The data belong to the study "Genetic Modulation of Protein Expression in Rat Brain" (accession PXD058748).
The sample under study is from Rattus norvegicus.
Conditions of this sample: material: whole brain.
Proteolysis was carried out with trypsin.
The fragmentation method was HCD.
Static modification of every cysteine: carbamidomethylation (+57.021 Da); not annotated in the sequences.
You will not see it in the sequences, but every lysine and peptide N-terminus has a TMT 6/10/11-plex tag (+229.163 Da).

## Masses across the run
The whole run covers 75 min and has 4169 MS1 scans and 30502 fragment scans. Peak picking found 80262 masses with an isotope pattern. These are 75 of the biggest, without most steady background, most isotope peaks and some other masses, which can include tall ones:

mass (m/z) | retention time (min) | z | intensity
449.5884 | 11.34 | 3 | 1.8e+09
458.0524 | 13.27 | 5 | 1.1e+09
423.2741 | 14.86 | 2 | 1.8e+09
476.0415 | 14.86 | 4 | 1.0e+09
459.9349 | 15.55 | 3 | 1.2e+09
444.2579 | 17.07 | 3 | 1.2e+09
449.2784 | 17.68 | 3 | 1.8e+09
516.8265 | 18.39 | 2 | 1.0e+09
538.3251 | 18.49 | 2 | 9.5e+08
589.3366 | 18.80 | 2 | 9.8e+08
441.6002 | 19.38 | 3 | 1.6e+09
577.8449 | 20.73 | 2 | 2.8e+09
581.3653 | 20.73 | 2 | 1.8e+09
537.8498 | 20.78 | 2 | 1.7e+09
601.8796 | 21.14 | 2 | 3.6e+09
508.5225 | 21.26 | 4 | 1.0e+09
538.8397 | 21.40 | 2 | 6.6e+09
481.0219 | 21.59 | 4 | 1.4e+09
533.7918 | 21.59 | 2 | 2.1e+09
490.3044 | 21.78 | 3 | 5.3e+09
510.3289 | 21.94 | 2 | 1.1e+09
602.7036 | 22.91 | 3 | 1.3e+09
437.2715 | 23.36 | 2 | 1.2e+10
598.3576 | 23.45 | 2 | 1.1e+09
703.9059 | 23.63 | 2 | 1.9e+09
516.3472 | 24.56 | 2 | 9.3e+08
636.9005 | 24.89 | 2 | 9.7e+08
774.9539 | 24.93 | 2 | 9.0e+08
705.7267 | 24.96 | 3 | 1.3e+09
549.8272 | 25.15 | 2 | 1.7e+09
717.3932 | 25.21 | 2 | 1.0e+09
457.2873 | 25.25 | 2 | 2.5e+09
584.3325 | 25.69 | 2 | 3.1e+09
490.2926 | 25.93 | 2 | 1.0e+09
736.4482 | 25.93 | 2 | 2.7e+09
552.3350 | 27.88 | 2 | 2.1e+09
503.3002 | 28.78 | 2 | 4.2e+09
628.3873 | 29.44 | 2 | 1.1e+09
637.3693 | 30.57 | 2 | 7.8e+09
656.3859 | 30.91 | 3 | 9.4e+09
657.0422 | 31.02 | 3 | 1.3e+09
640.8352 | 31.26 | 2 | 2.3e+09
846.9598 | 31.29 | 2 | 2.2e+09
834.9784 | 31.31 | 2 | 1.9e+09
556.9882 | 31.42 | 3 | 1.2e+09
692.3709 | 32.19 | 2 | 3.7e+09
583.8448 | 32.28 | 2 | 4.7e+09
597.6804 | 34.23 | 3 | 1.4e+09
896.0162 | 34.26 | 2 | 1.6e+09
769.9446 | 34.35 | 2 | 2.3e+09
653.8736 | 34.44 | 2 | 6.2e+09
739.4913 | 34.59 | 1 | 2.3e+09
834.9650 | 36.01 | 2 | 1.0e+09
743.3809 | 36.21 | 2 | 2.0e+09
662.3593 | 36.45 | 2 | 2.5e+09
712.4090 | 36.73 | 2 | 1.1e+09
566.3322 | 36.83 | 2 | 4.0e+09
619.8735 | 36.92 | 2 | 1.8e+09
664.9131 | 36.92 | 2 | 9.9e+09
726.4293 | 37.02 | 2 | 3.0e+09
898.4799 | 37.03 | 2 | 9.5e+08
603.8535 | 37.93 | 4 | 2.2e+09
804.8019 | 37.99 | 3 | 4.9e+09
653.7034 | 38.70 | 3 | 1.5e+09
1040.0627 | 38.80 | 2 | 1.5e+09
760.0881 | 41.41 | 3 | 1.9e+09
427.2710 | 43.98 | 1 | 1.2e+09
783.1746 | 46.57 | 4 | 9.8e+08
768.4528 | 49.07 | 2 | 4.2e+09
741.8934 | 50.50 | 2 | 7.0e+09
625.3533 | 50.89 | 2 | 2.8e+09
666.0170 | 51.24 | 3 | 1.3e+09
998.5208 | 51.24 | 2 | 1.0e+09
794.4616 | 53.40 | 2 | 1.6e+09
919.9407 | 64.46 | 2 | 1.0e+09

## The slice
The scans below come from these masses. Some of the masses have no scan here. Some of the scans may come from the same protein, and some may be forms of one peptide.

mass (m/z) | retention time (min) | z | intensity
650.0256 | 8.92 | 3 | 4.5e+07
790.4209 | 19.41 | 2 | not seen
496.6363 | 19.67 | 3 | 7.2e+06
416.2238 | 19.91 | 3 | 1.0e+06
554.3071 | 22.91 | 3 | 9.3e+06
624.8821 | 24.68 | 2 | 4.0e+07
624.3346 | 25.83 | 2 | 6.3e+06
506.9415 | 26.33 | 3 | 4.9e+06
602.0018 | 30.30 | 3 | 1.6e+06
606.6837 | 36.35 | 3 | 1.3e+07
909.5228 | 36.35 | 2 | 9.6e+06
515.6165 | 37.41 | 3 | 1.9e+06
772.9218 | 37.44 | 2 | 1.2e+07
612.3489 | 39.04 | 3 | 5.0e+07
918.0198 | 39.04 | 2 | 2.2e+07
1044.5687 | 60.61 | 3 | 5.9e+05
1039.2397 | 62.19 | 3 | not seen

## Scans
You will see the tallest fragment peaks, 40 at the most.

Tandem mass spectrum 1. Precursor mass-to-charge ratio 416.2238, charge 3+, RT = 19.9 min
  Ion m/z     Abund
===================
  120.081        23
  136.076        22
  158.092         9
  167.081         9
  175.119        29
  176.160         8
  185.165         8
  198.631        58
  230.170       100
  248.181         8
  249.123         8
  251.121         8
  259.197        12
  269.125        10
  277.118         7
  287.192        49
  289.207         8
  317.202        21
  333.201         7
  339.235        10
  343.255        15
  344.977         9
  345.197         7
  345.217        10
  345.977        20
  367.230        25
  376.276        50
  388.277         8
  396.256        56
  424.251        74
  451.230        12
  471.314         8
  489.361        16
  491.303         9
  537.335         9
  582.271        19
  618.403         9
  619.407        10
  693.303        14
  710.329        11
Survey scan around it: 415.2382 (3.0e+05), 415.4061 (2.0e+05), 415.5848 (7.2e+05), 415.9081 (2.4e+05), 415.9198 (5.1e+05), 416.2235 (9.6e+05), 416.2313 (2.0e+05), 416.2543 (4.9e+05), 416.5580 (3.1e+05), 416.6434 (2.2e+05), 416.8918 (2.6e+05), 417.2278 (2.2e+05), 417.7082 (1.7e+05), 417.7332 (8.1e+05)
Rank 1: GHIQMFER (prob. 0.99)
From: Nicotinamide/nicotinic acid mononucleotide adenylyltransferase 2 (Nmnat2, Q0HA29)
Fragment assignments:
- 175.119: y1
- 451.230: y3
- 582.271: y4
- 710.329: y5
- 287.192: b1
- 424.251: b2
- 537.335: b3
- 333.201: b4++
- 158.092: y1-NH3
- 693.303: y5-NH3
- 259.197: a1
- 396.256: a2
- 249.123: internal-FE-CO
- 277.118: internal-FE
- 120.081: immonium F
- 230.170: intact tag

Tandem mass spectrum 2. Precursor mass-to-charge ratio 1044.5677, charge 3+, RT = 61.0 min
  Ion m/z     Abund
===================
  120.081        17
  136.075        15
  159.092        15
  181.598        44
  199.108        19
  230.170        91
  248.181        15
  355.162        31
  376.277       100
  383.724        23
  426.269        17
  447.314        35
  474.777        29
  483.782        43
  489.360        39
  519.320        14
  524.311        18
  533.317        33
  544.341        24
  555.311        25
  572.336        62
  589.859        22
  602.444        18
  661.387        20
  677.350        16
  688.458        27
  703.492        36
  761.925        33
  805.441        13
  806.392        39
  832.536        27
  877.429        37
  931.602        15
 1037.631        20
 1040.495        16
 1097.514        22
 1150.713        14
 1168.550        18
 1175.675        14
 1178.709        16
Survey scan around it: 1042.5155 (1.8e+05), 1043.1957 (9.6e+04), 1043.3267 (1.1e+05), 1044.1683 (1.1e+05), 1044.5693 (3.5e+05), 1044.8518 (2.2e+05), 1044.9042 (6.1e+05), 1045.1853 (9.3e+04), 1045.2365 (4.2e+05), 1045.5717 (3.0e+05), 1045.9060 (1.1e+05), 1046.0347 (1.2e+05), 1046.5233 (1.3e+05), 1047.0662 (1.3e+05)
Rank 1: RGEPPLSVLTQDSM(+15.99)TVEDVETLIK (prob. 0.99)
From: H(+)/Cl(-) exchange transporter 4 (Clcn4, P51794)
Fragment assignments:
- 376.277: y1
- 489.360: y2
- 602.444: y3
- 703.492: y4
- 832.536: y5
- 931.602: y6
- 1175.675: y8
- 572.336: b3
- 383.724: b5++
- 483.782: b7++
- 533.317: b8++
- 1178.709: b9
- 589.859: b9++
- 761.925: b12++
- 805.441: b13++
- 426.269: b2-NH3
- 555.311: b3-NH3
- 474.777: b7-H2O++
- 524.311: b8-H2O++
- 544.341: a3
- 1150.713: a9
- 230.170: intact tag

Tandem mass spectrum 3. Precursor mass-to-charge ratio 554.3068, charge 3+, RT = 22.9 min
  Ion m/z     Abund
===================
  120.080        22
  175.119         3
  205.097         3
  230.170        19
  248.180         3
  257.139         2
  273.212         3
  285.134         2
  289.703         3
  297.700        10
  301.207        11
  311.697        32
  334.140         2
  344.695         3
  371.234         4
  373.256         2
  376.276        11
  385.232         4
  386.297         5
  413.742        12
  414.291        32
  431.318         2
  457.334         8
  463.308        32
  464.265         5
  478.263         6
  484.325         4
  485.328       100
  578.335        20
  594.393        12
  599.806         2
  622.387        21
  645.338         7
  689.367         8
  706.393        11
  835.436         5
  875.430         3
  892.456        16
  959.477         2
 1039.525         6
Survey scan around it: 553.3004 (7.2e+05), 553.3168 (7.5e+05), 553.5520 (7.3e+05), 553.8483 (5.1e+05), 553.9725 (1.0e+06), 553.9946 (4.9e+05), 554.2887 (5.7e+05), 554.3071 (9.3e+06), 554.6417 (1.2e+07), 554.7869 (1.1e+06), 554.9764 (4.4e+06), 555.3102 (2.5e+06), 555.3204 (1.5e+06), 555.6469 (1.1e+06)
Rank 1: ALAHFGEQDSK (prob. 0.99)
From: Dishevelled associated activator of morphogenesis 2 (Daam2, A0A0G2K988)
Fragment assignments:
- 376.276: y1
- 463.308: y2
- 578.335: y3
- 706.393: y4
- 835.436: y5
- 892.456: y6
- 1039.525: y7
- 301.207: b1
- 414.291: b2
- 485.328: b3
- 622.387: b4
- 311.697: b4++
- 385.232: b5++
- 413.742: b6++
- 478.263: b7++
- 599.806: b9++
- 689.367: y4-NH3
- 344.695: y4-H2O++
- 875.430: y6-NH3
- 273.212: a1
- 386.297: a2
- 457.334: a3
- 594.393: a4
- 205.097: internal-FG
- 257.139: internal-HF-CO
- 285.134: internal-HF
- 334.140: internal-FGE
- 120.080: immonium F
- 230.170: intact tag

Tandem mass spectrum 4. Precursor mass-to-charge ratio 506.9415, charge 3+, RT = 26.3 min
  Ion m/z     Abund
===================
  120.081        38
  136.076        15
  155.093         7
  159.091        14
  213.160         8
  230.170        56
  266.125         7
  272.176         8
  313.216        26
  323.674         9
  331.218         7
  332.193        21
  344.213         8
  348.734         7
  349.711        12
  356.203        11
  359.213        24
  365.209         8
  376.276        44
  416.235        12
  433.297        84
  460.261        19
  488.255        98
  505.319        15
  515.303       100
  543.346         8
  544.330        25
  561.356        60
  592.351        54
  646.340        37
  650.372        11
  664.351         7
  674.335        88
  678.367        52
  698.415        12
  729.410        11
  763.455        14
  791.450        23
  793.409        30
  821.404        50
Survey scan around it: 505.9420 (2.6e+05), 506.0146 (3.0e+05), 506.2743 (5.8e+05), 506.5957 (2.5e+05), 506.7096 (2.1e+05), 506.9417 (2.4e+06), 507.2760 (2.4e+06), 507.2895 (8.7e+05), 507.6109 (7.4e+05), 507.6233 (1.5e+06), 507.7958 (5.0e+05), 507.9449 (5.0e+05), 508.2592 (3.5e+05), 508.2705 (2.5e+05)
Rank 1: EEWFHQGK (prob. 0.99)
From: RCG36779 (rCG_36779, A6JSG8)
Fragment assignments:
- 376.276: y1
- 433.297: y2
- 561.356: y3
- 698.415: y4
- 349.711: y4++
- 359.213: b1
- 488.255: b2
- 674.335: b3
- 821.404: b4
- 543.346: y3-H2O
- 544.330: y3-NH3
- 331.218: a1
- 460.261: a2
- 646.340: a3
- 793.409: a4
- 266.125: internal-HQ
- 120.081: immonium F
- 159.091: immonium W
- 230.170: intact tag

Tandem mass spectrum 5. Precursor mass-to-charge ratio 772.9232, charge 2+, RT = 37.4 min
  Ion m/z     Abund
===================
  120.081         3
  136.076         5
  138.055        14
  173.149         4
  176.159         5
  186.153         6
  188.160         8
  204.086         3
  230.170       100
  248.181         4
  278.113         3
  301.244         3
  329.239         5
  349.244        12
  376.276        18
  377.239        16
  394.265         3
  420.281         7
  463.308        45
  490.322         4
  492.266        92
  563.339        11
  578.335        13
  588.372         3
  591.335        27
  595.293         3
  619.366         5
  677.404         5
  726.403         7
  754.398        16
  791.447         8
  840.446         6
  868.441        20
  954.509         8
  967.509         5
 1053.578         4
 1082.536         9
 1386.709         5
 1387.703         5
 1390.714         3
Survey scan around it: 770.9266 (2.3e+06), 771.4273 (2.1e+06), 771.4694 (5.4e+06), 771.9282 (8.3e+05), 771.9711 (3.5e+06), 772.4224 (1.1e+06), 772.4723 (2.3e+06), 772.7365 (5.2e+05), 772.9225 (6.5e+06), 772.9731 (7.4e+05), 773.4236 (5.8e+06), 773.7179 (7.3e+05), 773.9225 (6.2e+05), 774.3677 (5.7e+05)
Rank 1: FDVYNVDSK (prob. 0.99)
From: Copine-9 (Cpne9, Q5BJS7)
Fragment assignments:
- 376.276: y1
- 463.308: y2
- 578.335: y3
- 677.404: y4
- 791.447: y5
- 954.509: y6
- 1053.578: y7
- 377.239: b1
- 492.266: b2
- 591.335: b3
- 754.398: b4
- 868.441: b5
- 967.509: b6
- 1082.536: b7
- 349.244: a1
- 563.339: a3
- 726.403: a4
- 840.446: a5
- 278.113: internal-YN
- 120.081: immonium F
- 136.076: immonium Y
- 230.170: intact tag

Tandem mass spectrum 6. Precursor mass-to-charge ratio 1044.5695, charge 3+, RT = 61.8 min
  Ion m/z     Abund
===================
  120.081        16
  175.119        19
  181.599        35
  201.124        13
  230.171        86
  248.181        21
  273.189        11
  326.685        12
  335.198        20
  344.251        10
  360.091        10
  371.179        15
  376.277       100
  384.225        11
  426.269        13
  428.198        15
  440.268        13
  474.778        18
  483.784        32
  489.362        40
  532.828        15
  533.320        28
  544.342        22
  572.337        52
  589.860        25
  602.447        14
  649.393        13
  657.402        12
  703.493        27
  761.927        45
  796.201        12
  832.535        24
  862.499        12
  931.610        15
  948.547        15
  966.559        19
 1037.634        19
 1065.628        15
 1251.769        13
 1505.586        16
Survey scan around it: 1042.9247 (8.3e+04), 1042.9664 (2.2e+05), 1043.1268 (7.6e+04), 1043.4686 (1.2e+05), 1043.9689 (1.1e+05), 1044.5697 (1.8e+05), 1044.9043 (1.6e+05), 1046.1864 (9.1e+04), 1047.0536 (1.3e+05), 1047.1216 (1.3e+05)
The same precursor as scan 2. Recurring here: scan 2's b9++, b12++, y1, y2, y3, y4, y5 and y6.
Rank 1: RGEPPLSVLTQDSM(+15.99)TVEDVETLIK (prob. 0.98)
From: H(+)/Cl(-) exchange transporter 4 (Clcn4, P51794)
Fragment assignments:
- 376.277: y1
- 489.362: y2
- 602.447: y3
- 703.493: y4
- 832.535: y5
- 931.610: y6
- 572.337: b3
- 335.198: b4++
- 440.268: b6++
- 966.559: b7
- 483.784: b7++
- 1065.628: b8
- 533.320: b8++
- 589.860: b9++
- 761.927: b12++
- 426.269: b2-NH3
- 326.685: b4-NH3++
- 862.499: b6-NH3
- 948.547: b7-H2O
- 474.778: b7-H2O++
- 544.342: a3
- 1037.634: a8
- 201.124: internal-LS
- 230.171: intact tag

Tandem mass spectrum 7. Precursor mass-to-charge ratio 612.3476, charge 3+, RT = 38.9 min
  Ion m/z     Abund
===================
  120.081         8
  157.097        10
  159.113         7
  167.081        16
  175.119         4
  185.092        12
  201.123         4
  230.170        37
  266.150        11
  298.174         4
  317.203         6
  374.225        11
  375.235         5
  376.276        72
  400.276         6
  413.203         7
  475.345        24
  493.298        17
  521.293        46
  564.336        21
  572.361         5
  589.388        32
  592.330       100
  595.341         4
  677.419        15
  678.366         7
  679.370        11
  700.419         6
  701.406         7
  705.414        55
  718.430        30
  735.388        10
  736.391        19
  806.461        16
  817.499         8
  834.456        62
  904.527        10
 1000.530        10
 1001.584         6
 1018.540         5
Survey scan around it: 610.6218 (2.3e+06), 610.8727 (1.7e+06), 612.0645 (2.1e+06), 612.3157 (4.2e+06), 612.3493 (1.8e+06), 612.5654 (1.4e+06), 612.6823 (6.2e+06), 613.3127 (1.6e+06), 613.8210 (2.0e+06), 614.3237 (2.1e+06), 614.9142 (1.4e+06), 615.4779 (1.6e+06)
Rank 1: SGFALEPSVENVK (prob. 0.99)
From: Protein phosphatase 1B (Ppm1b, P35815)
Fragment assignments:
- 376.276: y1
- 475.345: y2
- 589.388: y3
- 718.430: y4
- 817.499: y5
- 904.527: y6
- 1001.584: y7
- 317.203: b1
- 374.225: b2
- 521.293: b3
- 592.330: b4
- 705.414: b5
- 834.456: b6
- 1018.540: b8
- 572.361: y3-NH3
- 700.419: y4-H2O
- 701.406: y4-NH3
- 1000.530: b8-H2O
- 493.298: a3
- 564.336: a4
- 677.419: a5
- 806.461: a6
- 157.097: internal-PS-CO
- 167.081: internal-PS-H2O
- 185.092: internal-PS
- 413.203: internal-EPSV
- 120.081: immonium F
- 230.170: intact tag

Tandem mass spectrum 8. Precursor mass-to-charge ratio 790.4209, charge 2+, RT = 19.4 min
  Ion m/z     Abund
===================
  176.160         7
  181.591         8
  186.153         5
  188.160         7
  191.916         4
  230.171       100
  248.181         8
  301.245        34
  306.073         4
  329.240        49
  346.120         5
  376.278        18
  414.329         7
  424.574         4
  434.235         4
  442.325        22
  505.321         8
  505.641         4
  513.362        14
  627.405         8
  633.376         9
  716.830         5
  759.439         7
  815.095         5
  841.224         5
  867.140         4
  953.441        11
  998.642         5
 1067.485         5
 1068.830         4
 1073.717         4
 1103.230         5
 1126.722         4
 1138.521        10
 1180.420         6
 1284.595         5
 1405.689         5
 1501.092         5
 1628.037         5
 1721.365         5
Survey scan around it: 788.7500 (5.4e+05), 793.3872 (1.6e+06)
Rank 1: VIANCCQEK (prob. 0.99)
From: IQ motif containing E (Iqce, A0ABK0M2F5)
Fragment assignments:
- 376.278: y1
- 505.321: y2
- 633.376: y3
- 953.441: y5
- 1067.485: y6
- 1138.521: y7
- 329.240: b1
- 442.325: b2
- 513.362: b3
- 627.405: b4
- 301.245: a1
- 414.329: a2
- 346.120: internal-ANC
- 230.171: intact tag

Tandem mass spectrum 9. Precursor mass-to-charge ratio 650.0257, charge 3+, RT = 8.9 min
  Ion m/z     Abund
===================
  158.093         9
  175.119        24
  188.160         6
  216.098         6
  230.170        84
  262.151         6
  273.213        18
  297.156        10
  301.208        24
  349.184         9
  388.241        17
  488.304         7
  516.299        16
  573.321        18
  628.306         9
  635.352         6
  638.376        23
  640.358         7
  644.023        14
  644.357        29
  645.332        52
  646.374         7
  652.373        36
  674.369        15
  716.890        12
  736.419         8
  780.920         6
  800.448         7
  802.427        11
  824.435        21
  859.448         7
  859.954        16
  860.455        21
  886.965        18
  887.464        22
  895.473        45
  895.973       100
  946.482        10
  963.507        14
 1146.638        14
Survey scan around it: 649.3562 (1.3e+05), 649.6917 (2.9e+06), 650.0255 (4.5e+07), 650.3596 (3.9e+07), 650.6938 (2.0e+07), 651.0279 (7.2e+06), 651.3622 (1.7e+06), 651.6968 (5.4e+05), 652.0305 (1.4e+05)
Rank 1: ASQGTQGSKPAQSSR (prob. 0.99)
From: Similar to human chromosome 1 open reading frame 198 (C19h1orf198, D3ZY47)
Fragment assignments:
- 175.119: y1
- 262.151: y2
- 349.184: y3
- 645.332: y6
- 1146.638: y9
- 716.890: y12++
- 780.920: y13++
- 824.435: y14++
- 301.208: b1
- 388.241: b2
- 516.299: b3
- 573.321: b4
- 674.369: b5
- 802.427: b6
- 859.448: b7
- 946.482: b8
- 652.373: b9++
- 736.419: b11++
- 800.448: b12++
- 158.093: y1-NH3
- 628.306: y6-NH3
- 273.213: a1
- 488.304: a3
- 646.374: a5
- 644.023: precursor-H2O+++
- 644.357: precursor-NH3+++
- 216.098: internal-SQ
- 297.156: internal-PAQ
- 230.170: intact tag

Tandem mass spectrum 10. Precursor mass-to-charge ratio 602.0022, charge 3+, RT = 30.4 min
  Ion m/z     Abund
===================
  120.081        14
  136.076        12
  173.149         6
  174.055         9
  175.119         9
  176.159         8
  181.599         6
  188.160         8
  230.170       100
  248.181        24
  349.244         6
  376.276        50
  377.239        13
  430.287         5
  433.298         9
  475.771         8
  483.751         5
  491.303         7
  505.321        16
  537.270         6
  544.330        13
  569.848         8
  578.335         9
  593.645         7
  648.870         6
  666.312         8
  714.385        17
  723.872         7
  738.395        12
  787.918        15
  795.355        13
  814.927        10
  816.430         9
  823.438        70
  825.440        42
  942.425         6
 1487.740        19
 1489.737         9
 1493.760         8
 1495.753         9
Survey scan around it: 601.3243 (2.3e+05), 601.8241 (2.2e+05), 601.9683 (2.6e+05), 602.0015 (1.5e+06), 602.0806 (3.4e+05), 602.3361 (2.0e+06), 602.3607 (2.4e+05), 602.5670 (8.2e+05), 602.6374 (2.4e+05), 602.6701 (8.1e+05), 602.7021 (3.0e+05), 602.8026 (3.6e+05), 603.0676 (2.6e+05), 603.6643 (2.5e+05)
Rank 1: FCEEFKEK (prob. 0.99)
From: Exportin-5 (Xpo5, A0A8I6AKL8)
Fragment assignments:
- 376.276: y1
- 505.321: y2
- 569.848: y5++
- 714.385: y7++
- 377.239: b1
- 537.270: b2
- 666.312: b3
- 795.355: b4
- 942.425: b5
- 349.244: a1
- 120.081: immonium F
- 230.170: intact tag

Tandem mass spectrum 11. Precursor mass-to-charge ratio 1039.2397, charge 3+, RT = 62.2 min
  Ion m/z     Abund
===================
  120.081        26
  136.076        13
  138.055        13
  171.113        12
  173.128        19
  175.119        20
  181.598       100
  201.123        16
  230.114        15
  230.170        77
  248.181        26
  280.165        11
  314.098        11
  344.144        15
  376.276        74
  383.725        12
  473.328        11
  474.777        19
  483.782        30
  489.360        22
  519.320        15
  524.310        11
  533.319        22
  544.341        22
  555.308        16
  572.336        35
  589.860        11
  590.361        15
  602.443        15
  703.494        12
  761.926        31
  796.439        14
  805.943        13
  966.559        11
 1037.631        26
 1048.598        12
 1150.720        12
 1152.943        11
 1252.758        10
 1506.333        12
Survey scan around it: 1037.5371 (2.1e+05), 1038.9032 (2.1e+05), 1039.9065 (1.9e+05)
Relative to scan 2, this peptide measures about 15.98 Da lighter. The peaks in common include that scan's b7++, b8++, b9++, b12++, y1, y2, y3 and y4.
Rank 1: RGEPPLSVLTQDSMTVEDVETLIK (prob. 0.90)
From: H(+)/Cl(-) exchange transporter 4 (Clcn4, P51794)
Fragment assignments:
- 376.276: y1
- 489.360: y2
- 602.443: y3
- 703.494: y4
- 572.336: b3
- 383.725: b5++
- 966.559: b7
- 483.782: b7++
- 533.319: b8++
- 589.860: b9++
- 761.926: b12++
- 555.308: b3-NH3
- 474.777: b7-H2O++
- 1048.598: b8-NH3
- 524.310: b8-H2O++
- 796.439: b13-H2O++
- 544.341: a3
- 173.128: internal-LS-CO
- 201.123: internal-LS
- 230.114: internal-TQ
- 344.144: internal-VED
- 230.170: intact tag
- 590.361: b9++ 13C

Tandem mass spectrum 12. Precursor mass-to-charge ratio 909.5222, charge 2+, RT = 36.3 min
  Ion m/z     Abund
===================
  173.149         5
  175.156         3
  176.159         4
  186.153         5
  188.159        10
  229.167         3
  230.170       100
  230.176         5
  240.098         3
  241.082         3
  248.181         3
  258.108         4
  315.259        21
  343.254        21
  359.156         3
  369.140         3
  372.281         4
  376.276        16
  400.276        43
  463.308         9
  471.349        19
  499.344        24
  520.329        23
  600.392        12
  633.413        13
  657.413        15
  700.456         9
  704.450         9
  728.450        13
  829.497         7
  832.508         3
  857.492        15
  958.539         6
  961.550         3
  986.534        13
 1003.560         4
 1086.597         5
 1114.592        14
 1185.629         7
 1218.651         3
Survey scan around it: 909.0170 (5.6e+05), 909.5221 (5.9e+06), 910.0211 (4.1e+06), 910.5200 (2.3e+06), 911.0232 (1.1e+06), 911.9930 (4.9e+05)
Rank 1: LGVTGAEEQALGSK (prob. 0.99)
From: STE20-like serine/threonine-protein kinase (Slk, O08815)
Fragment assignments:
- 376.276: y1
- 463.308: y2
- 520.329: y3
- 633.413: y4
- 704.450: y5
- 832.508: y6
- 961.550: y7
- 1218.651: y10
- 343.254: b1
- 400.276: b2
- 499.344: b3
- 600.392: b4
- 657.413: b5
- 728.450: b6
- 857.492: b7
- 986.534: b8
- 1114.592: b9
- 1185.629: b10
- 315.259: a1
- 372.281: a2
- 471.349: a3
- 700.456: a6
- 829.497: a7
- 958.539: a8
- 1086.597: a9
- 240.098: internal-EQ-H2O
- 258.108: internal-EQ
- 359.156: internal-TGAE
- 230.170: intact tag

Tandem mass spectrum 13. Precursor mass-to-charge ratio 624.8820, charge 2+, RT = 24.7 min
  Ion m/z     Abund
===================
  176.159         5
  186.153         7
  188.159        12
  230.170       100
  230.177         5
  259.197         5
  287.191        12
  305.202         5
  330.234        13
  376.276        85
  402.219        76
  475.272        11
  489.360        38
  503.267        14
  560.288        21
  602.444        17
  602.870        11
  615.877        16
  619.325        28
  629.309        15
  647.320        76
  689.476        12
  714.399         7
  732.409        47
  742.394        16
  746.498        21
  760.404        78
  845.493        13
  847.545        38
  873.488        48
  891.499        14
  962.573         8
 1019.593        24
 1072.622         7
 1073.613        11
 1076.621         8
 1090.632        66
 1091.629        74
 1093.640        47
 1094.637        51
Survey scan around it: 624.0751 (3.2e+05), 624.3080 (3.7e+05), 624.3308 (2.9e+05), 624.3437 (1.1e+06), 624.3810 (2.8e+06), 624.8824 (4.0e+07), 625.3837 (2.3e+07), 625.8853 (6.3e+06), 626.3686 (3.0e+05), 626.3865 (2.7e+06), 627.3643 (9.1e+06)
Rank 1: GDTGSLIK (prob. 0.99)
From: Methionine-R-sulfoxide reductase B2, mitochondrial (Msrb2, Q4FZX5)
Fragment assignments:
- 376.276: y1
- 489.360: y2
- 602.444: y3
- 689.476: y4
- 746.498: y5
- 847.545: y6
- 962.573: y7
- 287.191: b1
- 402.219: b2
- 503.267: b3
- 560.288: b4
- 647.320: b5
- 760.404: b6
- 873.488: b7
- 629.309: b5-H2O
- 742.394: b6-H2O
- 259.197: a1
- 475.272: a3
- 619.325: a5
- 732.409: a6
- 845.493: a7
- 615.877: precursor-H2O++
- 230.170: intact tag

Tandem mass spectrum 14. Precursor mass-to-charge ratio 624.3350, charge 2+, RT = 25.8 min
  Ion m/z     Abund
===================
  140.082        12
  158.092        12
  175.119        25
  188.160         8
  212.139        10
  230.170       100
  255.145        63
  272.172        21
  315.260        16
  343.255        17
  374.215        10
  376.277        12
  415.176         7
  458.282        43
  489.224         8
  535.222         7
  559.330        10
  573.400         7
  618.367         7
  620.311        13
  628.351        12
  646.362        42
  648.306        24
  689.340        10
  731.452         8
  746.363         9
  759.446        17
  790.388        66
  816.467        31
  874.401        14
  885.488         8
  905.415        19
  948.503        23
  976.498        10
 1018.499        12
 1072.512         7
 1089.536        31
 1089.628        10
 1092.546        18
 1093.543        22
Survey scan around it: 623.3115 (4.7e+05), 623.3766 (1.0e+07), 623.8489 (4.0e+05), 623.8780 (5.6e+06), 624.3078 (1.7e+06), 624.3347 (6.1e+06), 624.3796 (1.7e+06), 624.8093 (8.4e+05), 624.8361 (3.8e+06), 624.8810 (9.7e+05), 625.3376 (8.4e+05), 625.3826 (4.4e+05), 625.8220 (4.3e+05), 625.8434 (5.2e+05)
Rank 1: LDTSLGCPR (prob. 0.99)
From: Methionine-R-sulfoxide reductase B2, mitochondrial (Msrb2, Q4FZX5)
Fragment assignments:
- 175.119: y1
- 272.172: y2
- 489.224: y4
- 689.340: y6
- 790.388: y7
- 905.415: y8
- 343.255: b1
- 458.282: b2
- 559.330: b3
- 646.362: b4
- 759.446: b5
- 816.467: b6
- 976.498: b7
- 158.092: y1-NH3
- 255.145: y2-NH3
- 415.176: y3-NH3
- 628.351: b4-H2O
- 315.260: a1
- 618.367: a4
- 731.452: a5
- 948.503: a7
- 230.170: intact tag

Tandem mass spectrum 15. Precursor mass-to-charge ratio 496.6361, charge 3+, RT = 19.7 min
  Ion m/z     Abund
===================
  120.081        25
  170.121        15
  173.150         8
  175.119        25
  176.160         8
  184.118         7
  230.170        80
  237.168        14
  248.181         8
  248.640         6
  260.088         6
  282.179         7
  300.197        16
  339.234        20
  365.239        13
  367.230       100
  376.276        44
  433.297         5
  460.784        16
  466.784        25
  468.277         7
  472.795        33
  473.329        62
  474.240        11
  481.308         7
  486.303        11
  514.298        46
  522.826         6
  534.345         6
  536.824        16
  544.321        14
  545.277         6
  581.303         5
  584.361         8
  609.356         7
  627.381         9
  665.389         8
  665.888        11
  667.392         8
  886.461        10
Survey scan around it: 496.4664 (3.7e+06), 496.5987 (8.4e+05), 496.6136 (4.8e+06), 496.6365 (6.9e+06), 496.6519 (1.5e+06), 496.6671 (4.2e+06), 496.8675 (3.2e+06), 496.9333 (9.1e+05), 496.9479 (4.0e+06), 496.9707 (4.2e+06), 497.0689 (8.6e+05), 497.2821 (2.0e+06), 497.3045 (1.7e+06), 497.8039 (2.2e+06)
Rank 1: KLEDQLQR (prob. 0.90)
From: Motile sperm domain-containing protein 2 (Mospd2, A0A0G2K8D1)
Fragment assignments:
- 175.119: y1
- 544.321: y4
- 472.795: b4++
- 536.824: b5++
- 584.361: b6-H2O++
- 230.170: intact tag

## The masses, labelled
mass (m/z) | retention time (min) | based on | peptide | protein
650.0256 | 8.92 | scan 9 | ASQGTQGSKPAQSSR | C19h1orf198
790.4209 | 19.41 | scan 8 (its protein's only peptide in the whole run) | VIANCCQEK | Iqce (rests on one peptide)
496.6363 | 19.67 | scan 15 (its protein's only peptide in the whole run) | KLEDQLQR | Mospd2 (rests on one peptide)
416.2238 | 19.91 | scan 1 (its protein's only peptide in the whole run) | GHIQMFER | Nmnat2 (rests on one peptide)
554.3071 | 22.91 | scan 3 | ALAHFGEQDSK | Daam2
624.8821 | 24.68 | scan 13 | GDTGSLIK | Msrb2
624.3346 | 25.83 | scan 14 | LDTSLGCPR | Msrb2
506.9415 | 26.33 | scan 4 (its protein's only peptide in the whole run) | EEWFHQGK | RCG36779 (A6JSG8) (rests on one peptide)
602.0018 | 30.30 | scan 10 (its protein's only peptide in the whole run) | FCEEFKEK | Xpo5 (rests on one peptide)
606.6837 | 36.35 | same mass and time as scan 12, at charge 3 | LGVTGAEEQALGSK | Slk
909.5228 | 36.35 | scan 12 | LGVTGAEEQALGSK | Slk
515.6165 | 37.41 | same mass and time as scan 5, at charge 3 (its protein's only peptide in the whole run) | FDVYNVDSK | Cpne9 (rests on one peptide)
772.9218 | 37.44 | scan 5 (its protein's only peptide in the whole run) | FDVYNVDSK | Cpne9 (rests on one peptide)
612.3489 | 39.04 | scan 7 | SGFALEPSVENVK | Ppm1b
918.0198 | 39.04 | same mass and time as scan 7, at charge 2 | SGFALEPSVENVK | Ppm1b
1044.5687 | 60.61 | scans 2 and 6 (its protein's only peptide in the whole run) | RGEPPLSVLTQDSM(+15.99)TVEDVETLIK | Clcn4 (rests on one peptide)
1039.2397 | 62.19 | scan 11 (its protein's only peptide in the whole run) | RGEPPLSVLTQDSMTVEDVETLIK | Clcn4 (rests on one peptide)

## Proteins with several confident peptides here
- Scans 13 and 14: 2 peptides of Methionine-R-sulfoxide reductase B2, mitochondrial (Msrb2, Q4FZX5). These scans cover residues 29-36 and 125-133 of its 174 residues.